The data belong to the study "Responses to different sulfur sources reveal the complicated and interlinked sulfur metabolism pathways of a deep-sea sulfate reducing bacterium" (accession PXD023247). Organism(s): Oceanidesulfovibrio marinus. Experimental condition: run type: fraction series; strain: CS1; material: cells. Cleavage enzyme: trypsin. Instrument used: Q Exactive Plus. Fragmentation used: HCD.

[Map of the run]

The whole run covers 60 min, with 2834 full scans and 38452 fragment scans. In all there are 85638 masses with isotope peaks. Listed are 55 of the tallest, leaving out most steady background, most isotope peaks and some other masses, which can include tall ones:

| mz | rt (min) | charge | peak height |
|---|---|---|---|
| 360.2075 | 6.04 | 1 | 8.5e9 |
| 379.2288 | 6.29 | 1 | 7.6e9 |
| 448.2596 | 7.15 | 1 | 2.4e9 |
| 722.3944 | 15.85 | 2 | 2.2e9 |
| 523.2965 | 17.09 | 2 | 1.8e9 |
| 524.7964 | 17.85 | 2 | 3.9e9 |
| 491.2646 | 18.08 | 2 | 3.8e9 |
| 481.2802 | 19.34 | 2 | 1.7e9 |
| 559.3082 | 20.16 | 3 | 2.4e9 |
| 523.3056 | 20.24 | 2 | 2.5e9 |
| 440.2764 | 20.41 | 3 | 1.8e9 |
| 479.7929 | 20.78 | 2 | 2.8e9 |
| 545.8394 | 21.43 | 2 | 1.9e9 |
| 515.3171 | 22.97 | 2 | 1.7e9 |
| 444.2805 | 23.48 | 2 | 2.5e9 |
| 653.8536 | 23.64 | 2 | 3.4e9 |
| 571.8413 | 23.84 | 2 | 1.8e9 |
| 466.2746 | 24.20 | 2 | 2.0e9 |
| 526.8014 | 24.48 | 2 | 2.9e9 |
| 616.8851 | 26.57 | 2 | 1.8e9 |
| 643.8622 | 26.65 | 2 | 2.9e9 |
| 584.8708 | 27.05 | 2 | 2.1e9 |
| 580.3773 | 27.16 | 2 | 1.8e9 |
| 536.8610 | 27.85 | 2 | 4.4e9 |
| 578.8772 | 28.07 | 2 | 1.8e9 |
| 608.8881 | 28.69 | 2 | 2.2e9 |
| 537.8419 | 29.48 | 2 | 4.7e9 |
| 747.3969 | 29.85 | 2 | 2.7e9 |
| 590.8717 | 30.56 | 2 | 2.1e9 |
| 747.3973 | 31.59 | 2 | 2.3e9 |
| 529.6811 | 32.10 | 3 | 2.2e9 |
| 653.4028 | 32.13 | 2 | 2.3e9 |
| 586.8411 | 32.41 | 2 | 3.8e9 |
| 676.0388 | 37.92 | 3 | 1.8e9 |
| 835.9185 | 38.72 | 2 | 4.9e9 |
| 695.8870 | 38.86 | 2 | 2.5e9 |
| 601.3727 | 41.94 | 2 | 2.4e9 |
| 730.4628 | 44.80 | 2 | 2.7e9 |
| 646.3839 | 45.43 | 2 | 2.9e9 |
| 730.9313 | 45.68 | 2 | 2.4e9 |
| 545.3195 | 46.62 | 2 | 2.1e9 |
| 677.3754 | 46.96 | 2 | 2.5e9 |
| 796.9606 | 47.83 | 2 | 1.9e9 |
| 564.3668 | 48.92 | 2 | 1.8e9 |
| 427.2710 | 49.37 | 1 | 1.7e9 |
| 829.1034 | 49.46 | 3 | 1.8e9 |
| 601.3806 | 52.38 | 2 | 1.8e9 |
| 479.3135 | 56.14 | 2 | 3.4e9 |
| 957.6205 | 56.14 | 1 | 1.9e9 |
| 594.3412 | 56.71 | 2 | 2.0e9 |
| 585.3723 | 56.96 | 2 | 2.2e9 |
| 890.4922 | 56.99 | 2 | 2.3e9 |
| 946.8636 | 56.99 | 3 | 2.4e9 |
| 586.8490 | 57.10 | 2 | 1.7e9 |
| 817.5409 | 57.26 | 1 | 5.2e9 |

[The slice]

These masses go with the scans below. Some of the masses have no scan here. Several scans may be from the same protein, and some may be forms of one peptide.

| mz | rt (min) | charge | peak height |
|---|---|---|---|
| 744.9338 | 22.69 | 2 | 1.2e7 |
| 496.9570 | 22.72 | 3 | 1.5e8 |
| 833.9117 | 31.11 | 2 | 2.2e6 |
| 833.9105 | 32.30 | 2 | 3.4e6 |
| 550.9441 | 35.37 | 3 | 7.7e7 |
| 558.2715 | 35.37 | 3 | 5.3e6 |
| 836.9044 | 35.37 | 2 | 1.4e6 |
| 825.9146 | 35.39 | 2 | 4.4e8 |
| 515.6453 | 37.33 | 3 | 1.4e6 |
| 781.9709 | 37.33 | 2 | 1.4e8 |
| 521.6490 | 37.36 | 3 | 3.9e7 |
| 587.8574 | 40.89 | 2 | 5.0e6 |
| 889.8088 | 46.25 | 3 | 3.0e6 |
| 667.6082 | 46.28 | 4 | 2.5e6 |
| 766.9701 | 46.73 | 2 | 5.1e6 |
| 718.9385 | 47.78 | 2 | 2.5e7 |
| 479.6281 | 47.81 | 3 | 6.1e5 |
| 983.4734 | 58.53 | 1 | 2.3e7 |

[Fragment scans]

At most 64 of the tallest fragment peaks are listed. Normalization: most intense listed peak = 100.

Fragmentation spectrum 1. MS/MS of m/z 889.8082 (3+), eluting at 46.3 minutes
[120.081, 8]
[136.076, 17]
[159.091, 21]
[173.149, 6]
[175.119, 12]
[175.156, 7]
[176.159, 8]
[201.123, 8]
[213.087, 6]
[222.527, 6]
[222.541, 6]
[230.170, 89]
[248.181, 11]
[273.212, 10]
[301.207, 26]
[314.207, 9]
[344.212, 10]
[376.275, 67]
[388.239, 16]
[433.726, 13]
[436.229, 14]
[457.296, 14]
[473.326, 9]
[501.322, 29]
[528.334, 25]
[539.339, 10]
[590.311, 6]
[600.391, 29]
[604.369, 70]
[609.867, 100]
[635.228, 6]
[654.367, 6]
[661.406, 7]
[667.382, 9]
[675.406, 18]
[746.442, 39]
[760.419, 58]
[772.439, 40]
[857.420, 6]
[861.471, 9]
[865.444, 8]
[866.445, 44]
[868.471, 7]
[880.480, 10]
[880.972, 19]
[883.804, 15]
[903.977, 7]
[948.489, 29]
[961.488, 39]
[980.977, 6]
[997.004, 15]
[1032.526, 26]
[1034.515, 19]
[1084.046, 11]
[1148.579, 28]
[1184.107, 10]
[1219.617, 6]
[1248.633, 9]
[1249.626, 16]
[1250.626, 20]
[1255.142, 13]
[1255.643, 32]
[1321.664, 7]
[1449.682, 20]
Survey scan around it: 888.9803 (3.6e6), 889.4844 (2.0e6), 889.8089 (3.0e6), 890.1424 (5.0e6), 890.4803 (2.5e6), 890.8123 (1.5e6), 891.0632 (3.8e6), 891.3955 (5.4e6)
Ranking:
#1 (+229.16)-ASLVGDFNDWDK(+229.16)DAAPMK(+229.16)	99%
Protein: Glycoside hydrolase (DQK91_09300, A0A6P1ZKJ4)
Peaks accounted for:
- 609.867: y7^2
- 230.170: intact tag
- 604.369: y3
- 376.275: y1
- 760.419: y9^2
- 866.445: y11-17^2
- 772.439: b6
- 746.442: y5
- 961.488: b13^2
- 948.489: y12^2
- 600.391: b4
- 501.322: b3
- 1148.579: b9
- 1032.526: b15^2
- 301.207: b1
- 159.091: immonium W
- 1449.682: b11
- 1034.515: y14^2
- 675.406: y4
- 388.239: b2
- 997.004: b14^2
- 883.804: precursor-18^3
- 1084.046: y15^2
- 273.212: a1
- 1184.107: y17^2
- 473.326: a3
- 861.471: y6
- 667.382: y8^2
- 120.081: immonium F
- 201.123: int SL
- 903.977: b12^2

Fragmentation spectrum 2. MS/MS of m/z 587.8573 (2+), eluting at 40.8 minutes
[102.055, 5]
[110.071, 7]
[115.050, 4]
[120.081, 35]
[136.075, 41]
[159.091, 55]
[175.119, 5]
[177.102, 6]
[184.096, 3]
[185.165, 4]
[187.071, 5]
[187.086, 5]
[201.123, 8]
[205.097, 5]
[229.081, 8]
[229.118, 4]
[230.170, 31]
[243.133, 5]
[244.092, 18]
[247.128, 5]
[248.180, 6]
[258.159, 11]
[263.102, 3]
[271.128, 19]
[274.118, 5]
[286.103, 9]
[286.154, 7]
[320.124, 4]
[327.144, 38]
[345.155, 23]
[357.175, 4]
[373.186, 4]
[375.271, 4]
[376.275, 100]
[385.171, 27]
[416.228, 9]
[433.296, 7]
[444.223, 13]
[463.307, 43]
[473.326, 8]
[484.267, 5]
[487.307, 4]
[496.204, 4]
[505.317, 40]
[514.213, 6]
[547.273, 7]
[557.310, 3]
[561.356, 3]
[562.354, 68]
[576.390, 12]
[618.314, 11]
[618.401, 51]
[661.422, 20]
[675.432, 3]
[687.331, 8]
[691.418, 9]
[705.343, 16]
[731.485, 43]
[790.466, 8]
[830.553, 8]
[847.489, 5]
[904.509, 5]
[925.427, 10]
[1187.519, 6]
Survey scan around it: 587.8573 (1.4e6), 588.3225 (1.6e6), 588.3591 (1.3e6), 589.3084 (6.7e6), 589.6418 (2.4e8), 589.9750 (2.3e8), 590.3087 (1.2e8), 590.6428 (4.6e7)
Ranking:
#1 ASWVILEK(+229.16)	99%
Protein: Molybdenum-pterin-binding protein (DQK91_11315, A0A6P1ZGM8)
Peaks accounted for:
- 376.275: y1
- 159.091: immonium W
- 618.401: y3
- 731.485: y4
- 505.317: y2
- 327.144: b3-18
- 230.170: intact tag
- 345.155: b3
- 444.223: b4
- 416.228: a4
- 830.553: y5
- 102.055: immonium E
- 373.186: int SWV
- 487.307: y2-18
- 557.310: b5

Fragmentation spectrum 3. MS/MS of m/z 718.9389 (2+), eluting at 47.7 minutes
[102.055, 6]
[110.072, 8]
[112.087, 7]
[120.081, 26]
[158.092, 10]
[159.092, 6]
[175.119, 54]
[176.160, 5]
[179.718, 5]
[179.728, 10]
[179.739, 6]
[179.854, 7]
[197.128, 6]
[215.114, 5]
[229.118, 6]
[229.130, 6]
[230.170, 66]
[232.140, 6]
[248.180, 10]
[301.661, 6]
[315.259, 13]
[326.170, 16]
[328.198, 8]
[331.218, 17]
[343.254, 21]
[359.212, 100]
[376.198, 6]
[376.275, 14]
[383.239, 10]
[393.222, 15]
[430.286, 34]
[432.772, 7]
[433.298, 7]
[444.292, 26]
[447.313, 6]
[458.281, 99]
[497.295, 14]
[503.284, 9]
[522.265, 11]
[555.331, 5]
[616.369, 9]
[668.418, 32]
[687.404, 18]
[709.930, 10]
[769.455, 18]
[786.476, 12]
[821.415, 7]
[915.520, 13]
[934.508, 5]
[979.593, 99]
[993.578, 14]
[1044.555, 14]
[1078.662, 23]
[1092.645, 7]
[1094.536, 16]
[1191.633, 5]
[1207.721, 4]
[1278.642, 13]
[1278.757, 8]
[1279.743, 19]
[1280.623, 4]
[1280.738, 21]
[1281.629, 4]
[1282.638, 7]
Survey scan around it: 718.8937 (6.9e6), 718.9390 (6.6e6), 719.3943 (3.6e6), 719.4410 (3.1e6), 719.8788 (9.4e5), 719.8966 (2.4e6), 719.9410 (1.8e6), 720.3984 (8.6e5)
Ranking:
#1 (+229.16)-EVPLPVEVIGR	99%
Protein: Molybdenum-pterin-binding protein (DQK91_11315, A0A6P1ZGM8)
Peaks accounted for:
- 359.212: b1
- 979.593: y9
- 458.281: b2
- 230.170: intact tag
- 175.119: y1
- 430.286: a2
- 668.418: b4
- 444.292: y4
- 1078.662: y10
- 769.455: y7
- 331.218: a1
- 326.170: int PVE
- 993.578: b7
- 709.930: precursor-18^2
- 158.092: y1-17
- 328.198: y3-17
- 1092.645: b8
- 432.772: y8-18^2
- 112.087: immonium R-17
- 102.055: immonium E
- 197.128: int VP
- 229.118: int VE
- 232.140: y2
- 555.331: b3
- 215.114: y2-17
Another precursor seems to contribute: (+229.16)-LC(+57.02)LAVEEFAR (2+), giving y3 393.222, b2 503.284, y4 522.265, b3 616.369, b4 687.404, b5 786.476, y7 821.415, b6 915.520, b7 1044.555, b8 1191.633

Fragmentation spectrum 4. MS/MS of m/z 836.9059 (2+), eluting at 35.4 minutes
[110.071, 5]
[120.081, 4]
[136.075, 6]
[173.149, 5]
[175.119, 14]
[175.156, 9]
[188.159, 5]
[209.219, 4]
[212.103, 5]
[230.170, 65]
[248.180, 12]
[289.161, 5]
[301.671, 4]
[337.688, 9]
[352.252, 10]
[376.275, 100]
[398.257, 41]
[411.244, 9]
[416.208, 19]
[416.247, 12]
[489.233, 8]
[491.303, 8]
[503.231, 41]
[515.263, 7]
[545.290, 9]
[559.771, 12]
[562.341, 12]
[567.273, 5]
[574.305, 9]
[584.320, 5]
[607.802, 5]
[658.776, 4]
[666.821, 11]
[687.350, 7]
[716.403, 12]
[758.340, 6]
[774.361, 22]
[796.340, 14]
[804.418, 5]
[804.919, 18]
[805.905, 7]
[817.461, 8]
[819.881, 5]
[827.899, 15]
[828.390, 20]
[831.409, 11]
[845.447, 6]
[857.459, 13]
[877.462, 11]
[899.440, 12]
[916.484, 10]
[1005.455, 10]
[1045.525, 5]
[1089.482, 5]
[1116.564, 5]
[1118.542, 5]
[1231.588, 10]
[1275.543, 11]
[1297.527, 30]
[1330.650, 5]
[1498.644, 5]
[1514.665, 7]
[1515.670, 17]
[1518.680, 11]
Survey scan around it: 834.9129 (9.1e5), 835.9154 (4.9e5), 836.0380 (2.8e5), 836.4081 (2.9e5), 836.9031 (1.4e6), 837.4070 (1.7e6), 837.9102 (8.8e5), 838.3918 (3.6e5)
Ranking:
#1 (+229.16)-WENDWEADK(+229.16) with a sodium ion in place of a proton (+21.982 Da) (unlocalised)	90%
Protein: Glycoside hydrolase (DQK91_09300, A0A6P1ZKJ4)
Peaks accounted for:
- 376.275: y1
- 230.170: intact tag
- 1297.527: b8
- 774.361: b4
- 828.390: precursor-17^2
- 827.899: precursor-18^2
- 899.440: y5
- 416.247: b1
- 562.341: y3
- 545.290: b2
- 491.303: y2

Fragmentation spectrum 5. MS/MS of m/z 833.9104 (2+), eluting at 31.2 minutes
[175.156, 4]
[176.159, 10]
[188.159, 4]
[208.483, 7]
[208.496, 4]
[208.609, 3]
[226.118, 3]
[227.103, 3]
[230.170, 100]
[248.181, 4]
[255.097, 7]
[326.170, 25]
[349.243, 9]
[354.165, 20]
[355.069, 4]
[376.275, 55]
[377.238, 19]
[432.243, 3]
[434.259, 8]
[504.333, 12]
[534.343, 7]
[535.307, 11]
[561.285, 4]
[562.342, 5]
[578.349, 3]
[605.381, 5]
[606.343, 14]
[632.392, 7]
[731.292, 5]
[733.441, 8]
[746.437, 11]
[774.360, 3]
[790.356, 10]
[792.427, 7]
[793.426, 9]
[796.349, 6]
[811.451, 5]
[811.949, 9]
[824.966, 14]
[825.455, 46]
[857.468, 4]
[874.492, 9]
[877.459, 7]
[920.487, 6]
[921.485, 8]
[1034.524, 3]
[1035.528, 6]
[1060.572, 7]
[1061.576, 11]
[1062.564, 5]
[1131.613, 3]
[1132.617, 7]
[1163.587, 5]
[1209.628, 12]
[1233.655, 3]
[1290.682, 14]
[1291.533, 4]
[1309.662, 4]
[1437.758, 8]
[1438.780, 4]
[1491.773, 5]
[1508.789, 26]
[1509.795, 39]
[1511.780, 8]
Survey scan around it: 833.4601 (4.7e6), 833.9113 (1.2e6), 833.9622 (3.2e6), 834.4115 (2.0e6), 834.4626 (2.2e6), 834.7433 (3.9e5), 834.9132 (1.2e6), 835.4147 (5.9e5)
Ranking:
#1 (+229.16)-W(+15.99)ENDWEADK(+229.16)	40%
#2 anything else	60%
Protein: Glycoside hydrolase (DQK91_09300, A0A6P1ZKJ4), if the peptide is right
Peaks accounted for:
- 230.170: intact tag
- 376.275: y1
- 790.356: b4
- 877.459: y5
- 562.342: y3
- 1291.533: b8
- 561.285: b2
- 432.243: b1

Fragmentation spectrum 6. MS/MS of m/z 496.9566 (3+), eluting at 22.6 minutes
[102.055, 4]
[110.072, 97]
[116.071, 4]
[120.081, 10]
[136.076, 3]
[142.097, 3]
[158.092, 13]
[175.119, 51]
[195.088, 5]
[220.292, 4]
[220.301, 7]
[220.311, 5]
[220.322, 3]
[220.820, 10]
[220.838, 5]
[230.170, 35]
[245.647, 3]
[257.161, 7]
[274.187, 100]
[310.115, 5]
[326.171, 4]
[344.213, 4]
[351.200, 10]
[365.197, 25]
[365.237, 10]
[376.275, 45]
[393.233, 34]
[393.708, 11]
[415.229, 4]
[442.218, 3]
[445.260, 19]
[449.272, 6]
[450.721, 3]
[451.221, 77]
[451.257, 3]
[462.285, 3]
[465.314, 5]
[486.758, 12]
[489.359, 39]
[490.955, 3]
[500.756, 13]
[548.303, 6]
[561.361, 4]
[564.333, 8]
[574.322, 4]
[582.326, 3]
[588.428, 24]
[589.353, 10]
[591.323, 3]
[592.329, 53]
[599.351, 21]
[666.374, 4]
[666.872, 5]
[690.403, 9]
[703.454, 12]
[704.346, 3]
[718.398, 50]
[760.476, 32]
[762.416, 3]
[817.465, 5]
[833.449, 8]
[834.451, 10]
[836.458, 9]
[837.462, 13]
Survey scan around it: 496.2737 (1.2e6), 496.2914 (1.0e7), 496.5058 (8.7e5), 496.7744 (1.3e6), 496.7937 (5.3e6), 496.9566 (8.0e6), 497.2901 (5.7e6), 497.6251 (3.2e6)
Ranking:
#1 (+229.16)-NTFHGDVIK(+229.16)	99%
Protein: Molybdenum-pterin-binding protein (DQK91_11315, A0A6P1ZGM8)
Peaks accounted for:
- 110.072: immonium H
- 451.221: b6^2
- 592.329: b3
- 376.275: y1
- 489.359: y2
- 230.170: intact tag
- 760.476: y5
- 365.197: b4^2
- 588.428: y3
- 445.260: b2
- 500.756: b7^2
- 703.454: y4
- 393.708: b5^2
- 120.081: immonium F
- 564.333: a3
- 449.272: y6^2
- 310.115: int HGD
- 195.088: int HG
- 574.322: b3-18
- 344.213: b1
- 442.218: b6-18^2
- 490.955: precursor-18^3

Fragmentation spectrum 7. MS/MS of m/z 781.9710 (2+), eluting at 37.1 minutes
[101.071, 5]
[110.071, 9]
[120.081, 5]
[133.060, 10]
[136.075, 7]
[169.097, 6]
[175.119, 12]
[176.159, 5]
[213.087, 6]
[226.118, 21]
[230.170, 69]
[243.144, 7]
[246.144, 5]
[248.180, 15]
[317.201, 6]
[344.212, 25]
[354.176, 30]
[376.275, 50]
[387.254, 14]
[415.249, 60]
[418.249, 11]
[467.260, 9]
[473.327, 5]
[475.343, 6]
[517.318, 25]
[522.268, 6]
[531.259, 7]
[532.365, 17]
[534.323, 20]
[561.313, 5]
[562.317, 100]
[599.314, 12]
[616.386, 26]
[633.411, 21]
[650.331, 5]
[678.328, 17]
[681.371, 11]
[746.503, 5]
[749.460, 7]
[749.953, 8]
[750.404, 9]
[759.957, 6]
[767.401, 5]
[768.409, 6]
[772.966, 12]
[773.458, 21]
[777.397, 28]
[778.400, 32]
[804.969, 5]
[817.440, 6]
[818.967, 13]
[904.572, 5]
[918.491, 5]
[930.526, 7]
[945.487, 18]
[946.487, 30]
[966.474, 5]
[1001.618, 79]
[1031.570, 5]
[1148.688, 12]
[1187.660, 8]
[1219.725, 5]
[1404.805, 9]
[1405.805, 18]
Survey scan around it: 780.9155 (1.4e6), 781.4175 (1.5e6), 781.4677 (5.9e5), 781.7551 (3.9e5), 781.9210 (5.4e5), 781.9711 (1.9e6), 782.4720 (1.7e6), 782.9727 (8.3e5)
Ranking:
#1 (+229.16)-NAFPGTITGVK(+229.16)	99%
Protein: Molybdenum-pterin-binding protein (DQK91_11315, A0A6P1ZGM8)
Peaks accounted for:
- 562.317: b3
- 1001.618: y8
- 230.170: intact tag
- 415.249: b2
- 376.275: y1
- 616.386: y4-17
- 344.212: b1
- 773.458: precursor-17^2
- 633.411: y4
- 534.323: a3
- 532.365: y3
- 387.254: a2
- 772.966: precursor-18^2
- 1148.688: y9
- 1187.660: b10
- 930.526: b7
- 817.440: b6
- 475.343: y2
- 746.503: y5
- 1219.725: y10
- 120.081: immonium F
- 1031.570: b8
- 904.572: y7

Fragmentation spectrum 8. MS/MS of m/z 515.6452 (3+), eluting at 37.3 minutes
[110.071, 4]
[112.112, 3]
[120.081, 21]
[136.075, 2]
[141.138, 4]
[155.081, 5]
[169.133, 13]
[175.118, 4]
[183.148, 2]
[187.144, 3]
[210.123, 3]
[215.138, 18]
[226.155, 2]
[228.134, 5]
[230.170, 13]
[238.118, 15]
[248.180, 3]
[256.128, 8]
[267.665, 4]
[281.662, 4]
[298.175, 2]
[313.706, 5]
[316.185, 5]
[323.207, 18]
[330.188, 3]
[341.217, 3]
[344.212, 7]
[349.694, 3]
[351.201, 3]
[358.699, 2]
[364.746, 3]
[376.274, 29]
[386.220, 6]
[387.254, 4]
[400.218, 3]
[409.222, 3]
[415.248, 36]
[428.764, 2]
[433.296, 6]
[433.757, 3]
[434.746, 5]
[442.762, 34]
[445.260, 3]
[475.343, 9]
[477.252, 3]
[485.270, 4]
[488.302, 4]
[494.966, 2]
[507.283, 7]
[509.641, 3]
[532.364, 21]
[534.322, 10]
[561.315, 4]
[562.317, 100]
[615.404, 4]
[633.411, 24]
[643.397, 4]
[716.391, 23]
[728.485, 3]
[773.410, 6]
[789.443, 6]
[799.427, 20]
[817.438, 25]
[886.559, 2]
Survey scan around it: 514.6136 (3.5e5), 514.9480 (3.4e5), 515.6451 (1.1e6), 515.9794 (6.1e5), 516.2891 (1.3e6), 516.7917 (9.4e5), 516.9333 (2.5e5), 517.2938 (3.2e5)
Ranking:
#1 (+229.16)-NAFPGTIT(-18.01)GVK(+229.16)	30%
#2 (+229.16)-NAFPGT(-18.01)ITGVK(+229.16)	20%
#3 anything else	50%
Protein: Molybdenum-pterin-binding protein (DQK91_11315, A0A6P1ZGM8), if the peptide is right
Peaks accounted for under the best match:
- 562.317: b3
- 415.248: b2
- 376.274: y1
- 817.438: b6
- 716.391: b5
- 532.364: y3
- 120.081: immonium F
- 799.427: b6-18
- 215.138: int TI
- 238.118: int PGT-18
- 230.170: intact tag
- 534.322: a3
- 475.343: y2
- 256.128: int PGT
- 344.212: b1
- 789.443: a6
- 155.081: int PG
- 615.404: y4
- 387.254: a2
- 728.485: y5
- 187.144: int TI-28
- 509.641: precursor-18^3
- 364.746: y5^2
- 886.559: y7
- 298.175: int TIT(-18.01)

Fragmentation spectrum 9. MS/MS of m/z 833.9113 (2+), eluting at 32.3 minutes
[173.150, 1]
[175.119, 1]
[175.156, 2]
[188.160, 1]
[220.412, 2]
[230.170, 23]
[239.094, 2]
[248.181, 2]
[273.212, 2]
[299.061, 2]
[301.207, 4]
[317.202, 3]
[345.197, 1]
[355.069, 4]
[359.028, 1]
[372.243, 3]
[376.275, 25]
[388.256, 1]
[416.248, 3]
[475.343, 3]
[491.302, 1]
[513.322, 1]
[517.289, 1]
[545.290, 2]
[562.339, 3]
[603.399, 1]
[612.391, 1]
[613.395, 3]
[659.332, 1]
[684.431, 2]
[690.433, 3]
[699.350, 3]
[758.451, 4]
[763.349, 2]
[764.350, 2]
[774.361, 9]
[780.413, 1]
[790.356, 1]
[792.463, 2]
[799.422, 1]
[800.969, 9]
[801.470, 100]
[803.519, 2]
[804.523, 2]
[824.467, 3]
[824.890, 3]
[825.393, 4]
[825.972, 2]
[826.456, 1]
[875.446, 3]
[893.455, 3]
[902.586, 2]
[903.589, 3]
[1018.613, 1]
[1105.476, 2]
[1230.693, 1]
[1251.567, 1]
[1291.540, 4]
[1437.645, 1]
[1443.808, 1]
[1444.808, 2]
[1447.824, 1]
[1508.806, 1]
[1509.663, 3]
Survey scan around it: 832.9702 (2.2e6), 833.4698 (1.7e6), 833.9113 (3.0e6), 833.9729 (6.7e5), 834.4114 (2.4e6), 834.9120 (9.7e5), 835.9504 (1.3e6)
Compared with scan 4, this peptide measures about 5.99 Da lighter. The peaks in common include that scan's b1, b2, b4, y1, y2 and y3. Shifted by that mass: that scan's b8 to 1291.540, y5 to 893.455.
Ranking:
#1 (+229.16)-WENDW(+15.99)EADK(+229.16)	75%
#2 anything else	25%
Protein: Glycoside hydrolase (DQK91_09300, A0A6P1ZKJ4), if the peptide is right
Peaks accounted for:
- 376.275: y1
- 230.170: intact tag
- 774.361: b4
- 1291.540: b8
- 825.393: precursor-17^2
- 562.339: y3
- 893.455: y5
- 416.248: b1
- 875.446: y5-18
- 545.290: b2
- 1105.476: b6
- 1251.567: y8
- 388.256: a1
- 491.302: y2
- 659.332: b3

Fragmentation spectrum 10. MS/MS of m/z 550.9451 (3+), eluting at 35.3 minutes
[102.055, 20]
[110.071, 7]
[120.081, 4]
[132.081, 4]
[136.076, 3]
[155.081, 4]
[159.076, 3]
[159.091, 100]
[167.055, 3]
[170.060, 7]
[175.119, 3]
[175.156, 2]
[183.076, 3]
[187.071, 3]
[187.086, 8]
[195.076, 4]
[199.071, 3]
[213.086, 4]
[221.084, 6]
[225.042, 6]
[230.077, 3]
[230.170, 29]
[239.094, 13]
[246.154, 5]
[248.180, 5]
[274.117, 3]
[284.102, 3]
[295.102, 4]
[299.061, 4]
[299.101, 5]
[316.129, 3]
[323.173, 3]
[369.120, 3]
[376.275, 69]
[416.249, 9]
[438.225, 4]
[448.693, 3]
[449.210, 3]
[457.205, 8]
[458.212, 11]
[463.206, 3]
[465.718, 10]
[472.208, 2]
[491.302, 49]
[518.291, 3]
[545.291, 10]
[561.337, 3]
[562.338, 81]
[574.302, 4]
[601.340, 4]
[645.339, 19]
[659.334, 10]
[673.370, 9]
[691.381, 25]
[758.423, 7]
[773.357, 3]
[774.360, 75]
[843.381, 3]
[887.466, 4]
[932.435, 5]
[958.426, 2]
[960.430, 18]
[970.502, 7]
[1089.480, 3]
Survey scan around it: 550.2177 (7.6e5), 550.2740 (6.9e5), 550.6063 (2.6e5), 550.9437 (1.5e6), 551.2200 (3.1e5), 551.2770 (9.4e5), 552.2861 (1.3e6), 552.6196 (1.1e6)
Against scan 4, this peptide measures about 21.98 Da lighter. The peaks in common include that scan's b1, b2, b4, y1, y2 and y3.
Ranking:
#1 (+229.16)-WENDWEADK(+229.16)	99%
Protein: Glycoside hydrolase (DQK91_09300, A0A6P1ZKJ4)
Peaks accounted for:
- 159.091: immonium W
- 562.338: y3
- 774.360: b4
- 376.275: y1
- 491.302: y2
- 230.170: intact tag
- 691.381: y4
- 102.055: immonium E
- 960.430: b5
- 545.291: b2
- 659.334: b3
- 416.249: b1
- 673.370: y4-18
- 246.154: y2^2
- 187.071: int AD
- 1089.480: b6
- 159.076: int AD-28
- 316.129: int WE
- 230.077: int ND

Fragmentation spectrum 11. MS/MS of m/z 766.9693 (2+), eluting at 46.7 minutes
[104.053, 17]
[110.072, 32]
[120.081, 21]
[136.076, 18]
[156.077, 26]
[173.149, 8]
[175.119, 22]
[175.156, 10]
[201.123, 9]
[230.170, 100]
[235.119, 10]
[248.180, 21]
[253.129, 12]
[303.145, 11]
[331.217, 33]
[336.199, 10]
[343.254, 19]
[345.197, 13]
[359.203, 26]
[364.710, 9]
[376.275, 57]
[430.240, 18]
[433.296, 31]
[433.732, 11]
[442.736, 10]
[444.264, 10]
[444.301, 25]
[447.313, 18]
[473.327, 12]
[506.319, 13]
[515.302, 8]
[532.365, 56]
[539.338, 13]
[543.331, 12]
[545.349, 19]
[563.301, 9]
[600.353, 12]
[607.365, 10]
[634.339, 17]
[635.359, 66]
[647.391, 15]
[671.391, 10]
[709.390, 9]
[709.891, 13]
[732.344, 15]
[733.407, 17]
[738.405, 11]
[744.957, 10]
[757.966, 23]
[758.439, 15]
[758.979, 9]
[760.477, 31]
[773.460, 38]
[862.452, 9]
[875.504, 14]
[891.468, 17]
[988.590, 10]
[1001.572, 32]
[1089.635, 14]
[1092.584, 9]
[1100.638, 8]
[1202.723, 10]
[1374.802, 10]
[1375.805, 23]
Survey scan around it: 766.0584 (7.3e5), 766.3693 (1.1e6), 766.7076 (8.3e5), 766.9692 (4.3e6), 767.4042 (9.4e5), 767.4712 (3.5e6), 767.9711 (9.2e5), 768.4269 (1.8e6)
Ranking:
#1 (+229.16)-TLTLDLDVGK(+229.16)	99%
Protein: Glycoside hydrolase (DQK91_09300, A0A6P1ZKJ4)
Peaks accounted for:
- 230.170: intact tag
- 376.275: y1
- 532.365: y3
- 773.460: b5
- 331.217: b1
- 1001.572: b7
- 433.296: y2
- 760.477: y5
- 444.301: b2
- 757.966: precursor-18^2
- 545.349: b3
- 647.391: y4
- 875.504: y6
- 1089.635: y8
- 988.590: y7
- 1202.723: y9
- 1100.638: b8

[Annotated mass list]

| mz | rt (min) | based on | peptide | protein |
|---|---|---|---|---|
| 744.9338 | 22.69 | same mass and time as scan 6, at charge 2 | (+229.16)-NTFHGDVIK(+229.16) | Molybdenum-pterin-binding protein (A0A6P1ZGM8) |
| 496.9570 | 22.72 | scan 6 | (+229.16)-NTFHGDVIK(+229.16) | Molybdenum-pterin-binding protein (A0A6P1ZGM8) |
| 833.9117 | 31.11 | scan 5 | (+229.16)-W(+15.99)ENDWEADK(+229.16) (only a guess) | Glycoside hydrolase (A0A6P1ZKJ4), if the peptide is right |
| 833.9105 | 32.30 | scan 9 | (+229.16)-WENDW(+15.99)EADK(+229.16) (uncertain) | Glycoside hydrolase (A0A6P1ZKJ4), if the peptide is right |
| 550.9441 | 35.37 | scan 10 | (+229.16)-WENDWEADK(+229.16) | Glycoside hydrolase (A0A6P1ZKJ4) |
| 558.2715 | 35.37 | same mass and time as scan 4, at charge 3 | (+229.16)-WENDWEADK(+229.16) with a sodium ion in place of a proton (+21.982 Da) (unlocalised) | Glycoside hydrolase (A0A6P1ZKJ4) |
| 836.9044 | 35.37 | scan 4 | (+229.16)-WENDWEADK(+229.16), carrying a sodium ion in place of a proton (+21.982 Da) at an undetermined site | Glycoside hydrolase (A0A6P1ZKJ4) |
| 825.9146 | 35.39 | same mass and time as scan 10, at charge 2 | (+229.16)-WENDWEADK(+229.16) | Glycoside hydrolase (A0A6P1ZKJ4) |
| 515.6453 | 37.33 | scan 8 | (+229.16)-NAFPGTIT(-18.01)GVK(+229.16) (only a guess) | Molybdenum-pterin-binding protein (A0A6P1ZGM8), if the peptide is right |
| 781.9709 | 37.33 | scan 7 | (+229.16)-NAFPGTITGVK(+229.16) | Molybdenum-pterin-binding protein (A0A6P1ZGM8) |
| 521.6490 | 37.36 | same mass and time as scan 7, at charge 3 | (+229.16)-NAFPGTITGVK(+229.16) | Molybdenum-pterin-binding protein (A0A6P1ZGM8) |
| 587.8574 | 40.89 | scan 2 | ASWVILEK(+229.16) | Molybdenum-pterin-binding protein (A0A6P1ZGM8) |
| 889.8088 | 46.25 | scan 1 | (+229.16)-ASLVGDFNDWDK(+229.16)DAAPMK(+229.16) | Glycoside hydrolase (A0A6P1ZKJ4) |
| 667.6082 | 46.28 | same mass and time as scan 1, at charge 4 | (+229.16)-ASLVGDFNDWDK(+229.16)DAAPMK(+229.16) | Glycoside hydrolase (A0A6P1ZKJ4) |
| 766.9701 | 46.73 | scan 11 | (+229.16)-TLTLDLDVGK(+229.16) | Glycoside hydrolase (A0A6P1ZKJ4) |
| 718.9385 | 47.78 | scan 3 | (+229.16)-EVPLPVEVIGR | Molybdenum-pterin-binding protein (A0A6P1ZGM8) |
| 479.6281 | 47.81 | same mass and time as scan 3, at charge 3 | (+229.16)-EVPLPVEVIGR | Molybdenum-pterin-binding protein (A0A6P1ZGM8) |
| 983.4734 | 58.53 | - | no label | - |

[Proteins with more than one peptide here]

- Scans 1, 4, 10 and 11: 3 peptides of Glycoside hydrolase (DQK91_09300, A0A6P1ZKJ4). These scans cover residues 31-48, 56-65 and 78-86 of its 102 residues. Scans 5 and 9 may belong here too.
- Scans 2, 3, 6 and 7: 4 peptides of Molybdenum-pterin-binding protein (DQK91_11315, A0A6P1ZGM8). These scans cover residues 131-141, 255-263, 309-316 and 327-337 of its 387 residues. Scan 8 may belong here too.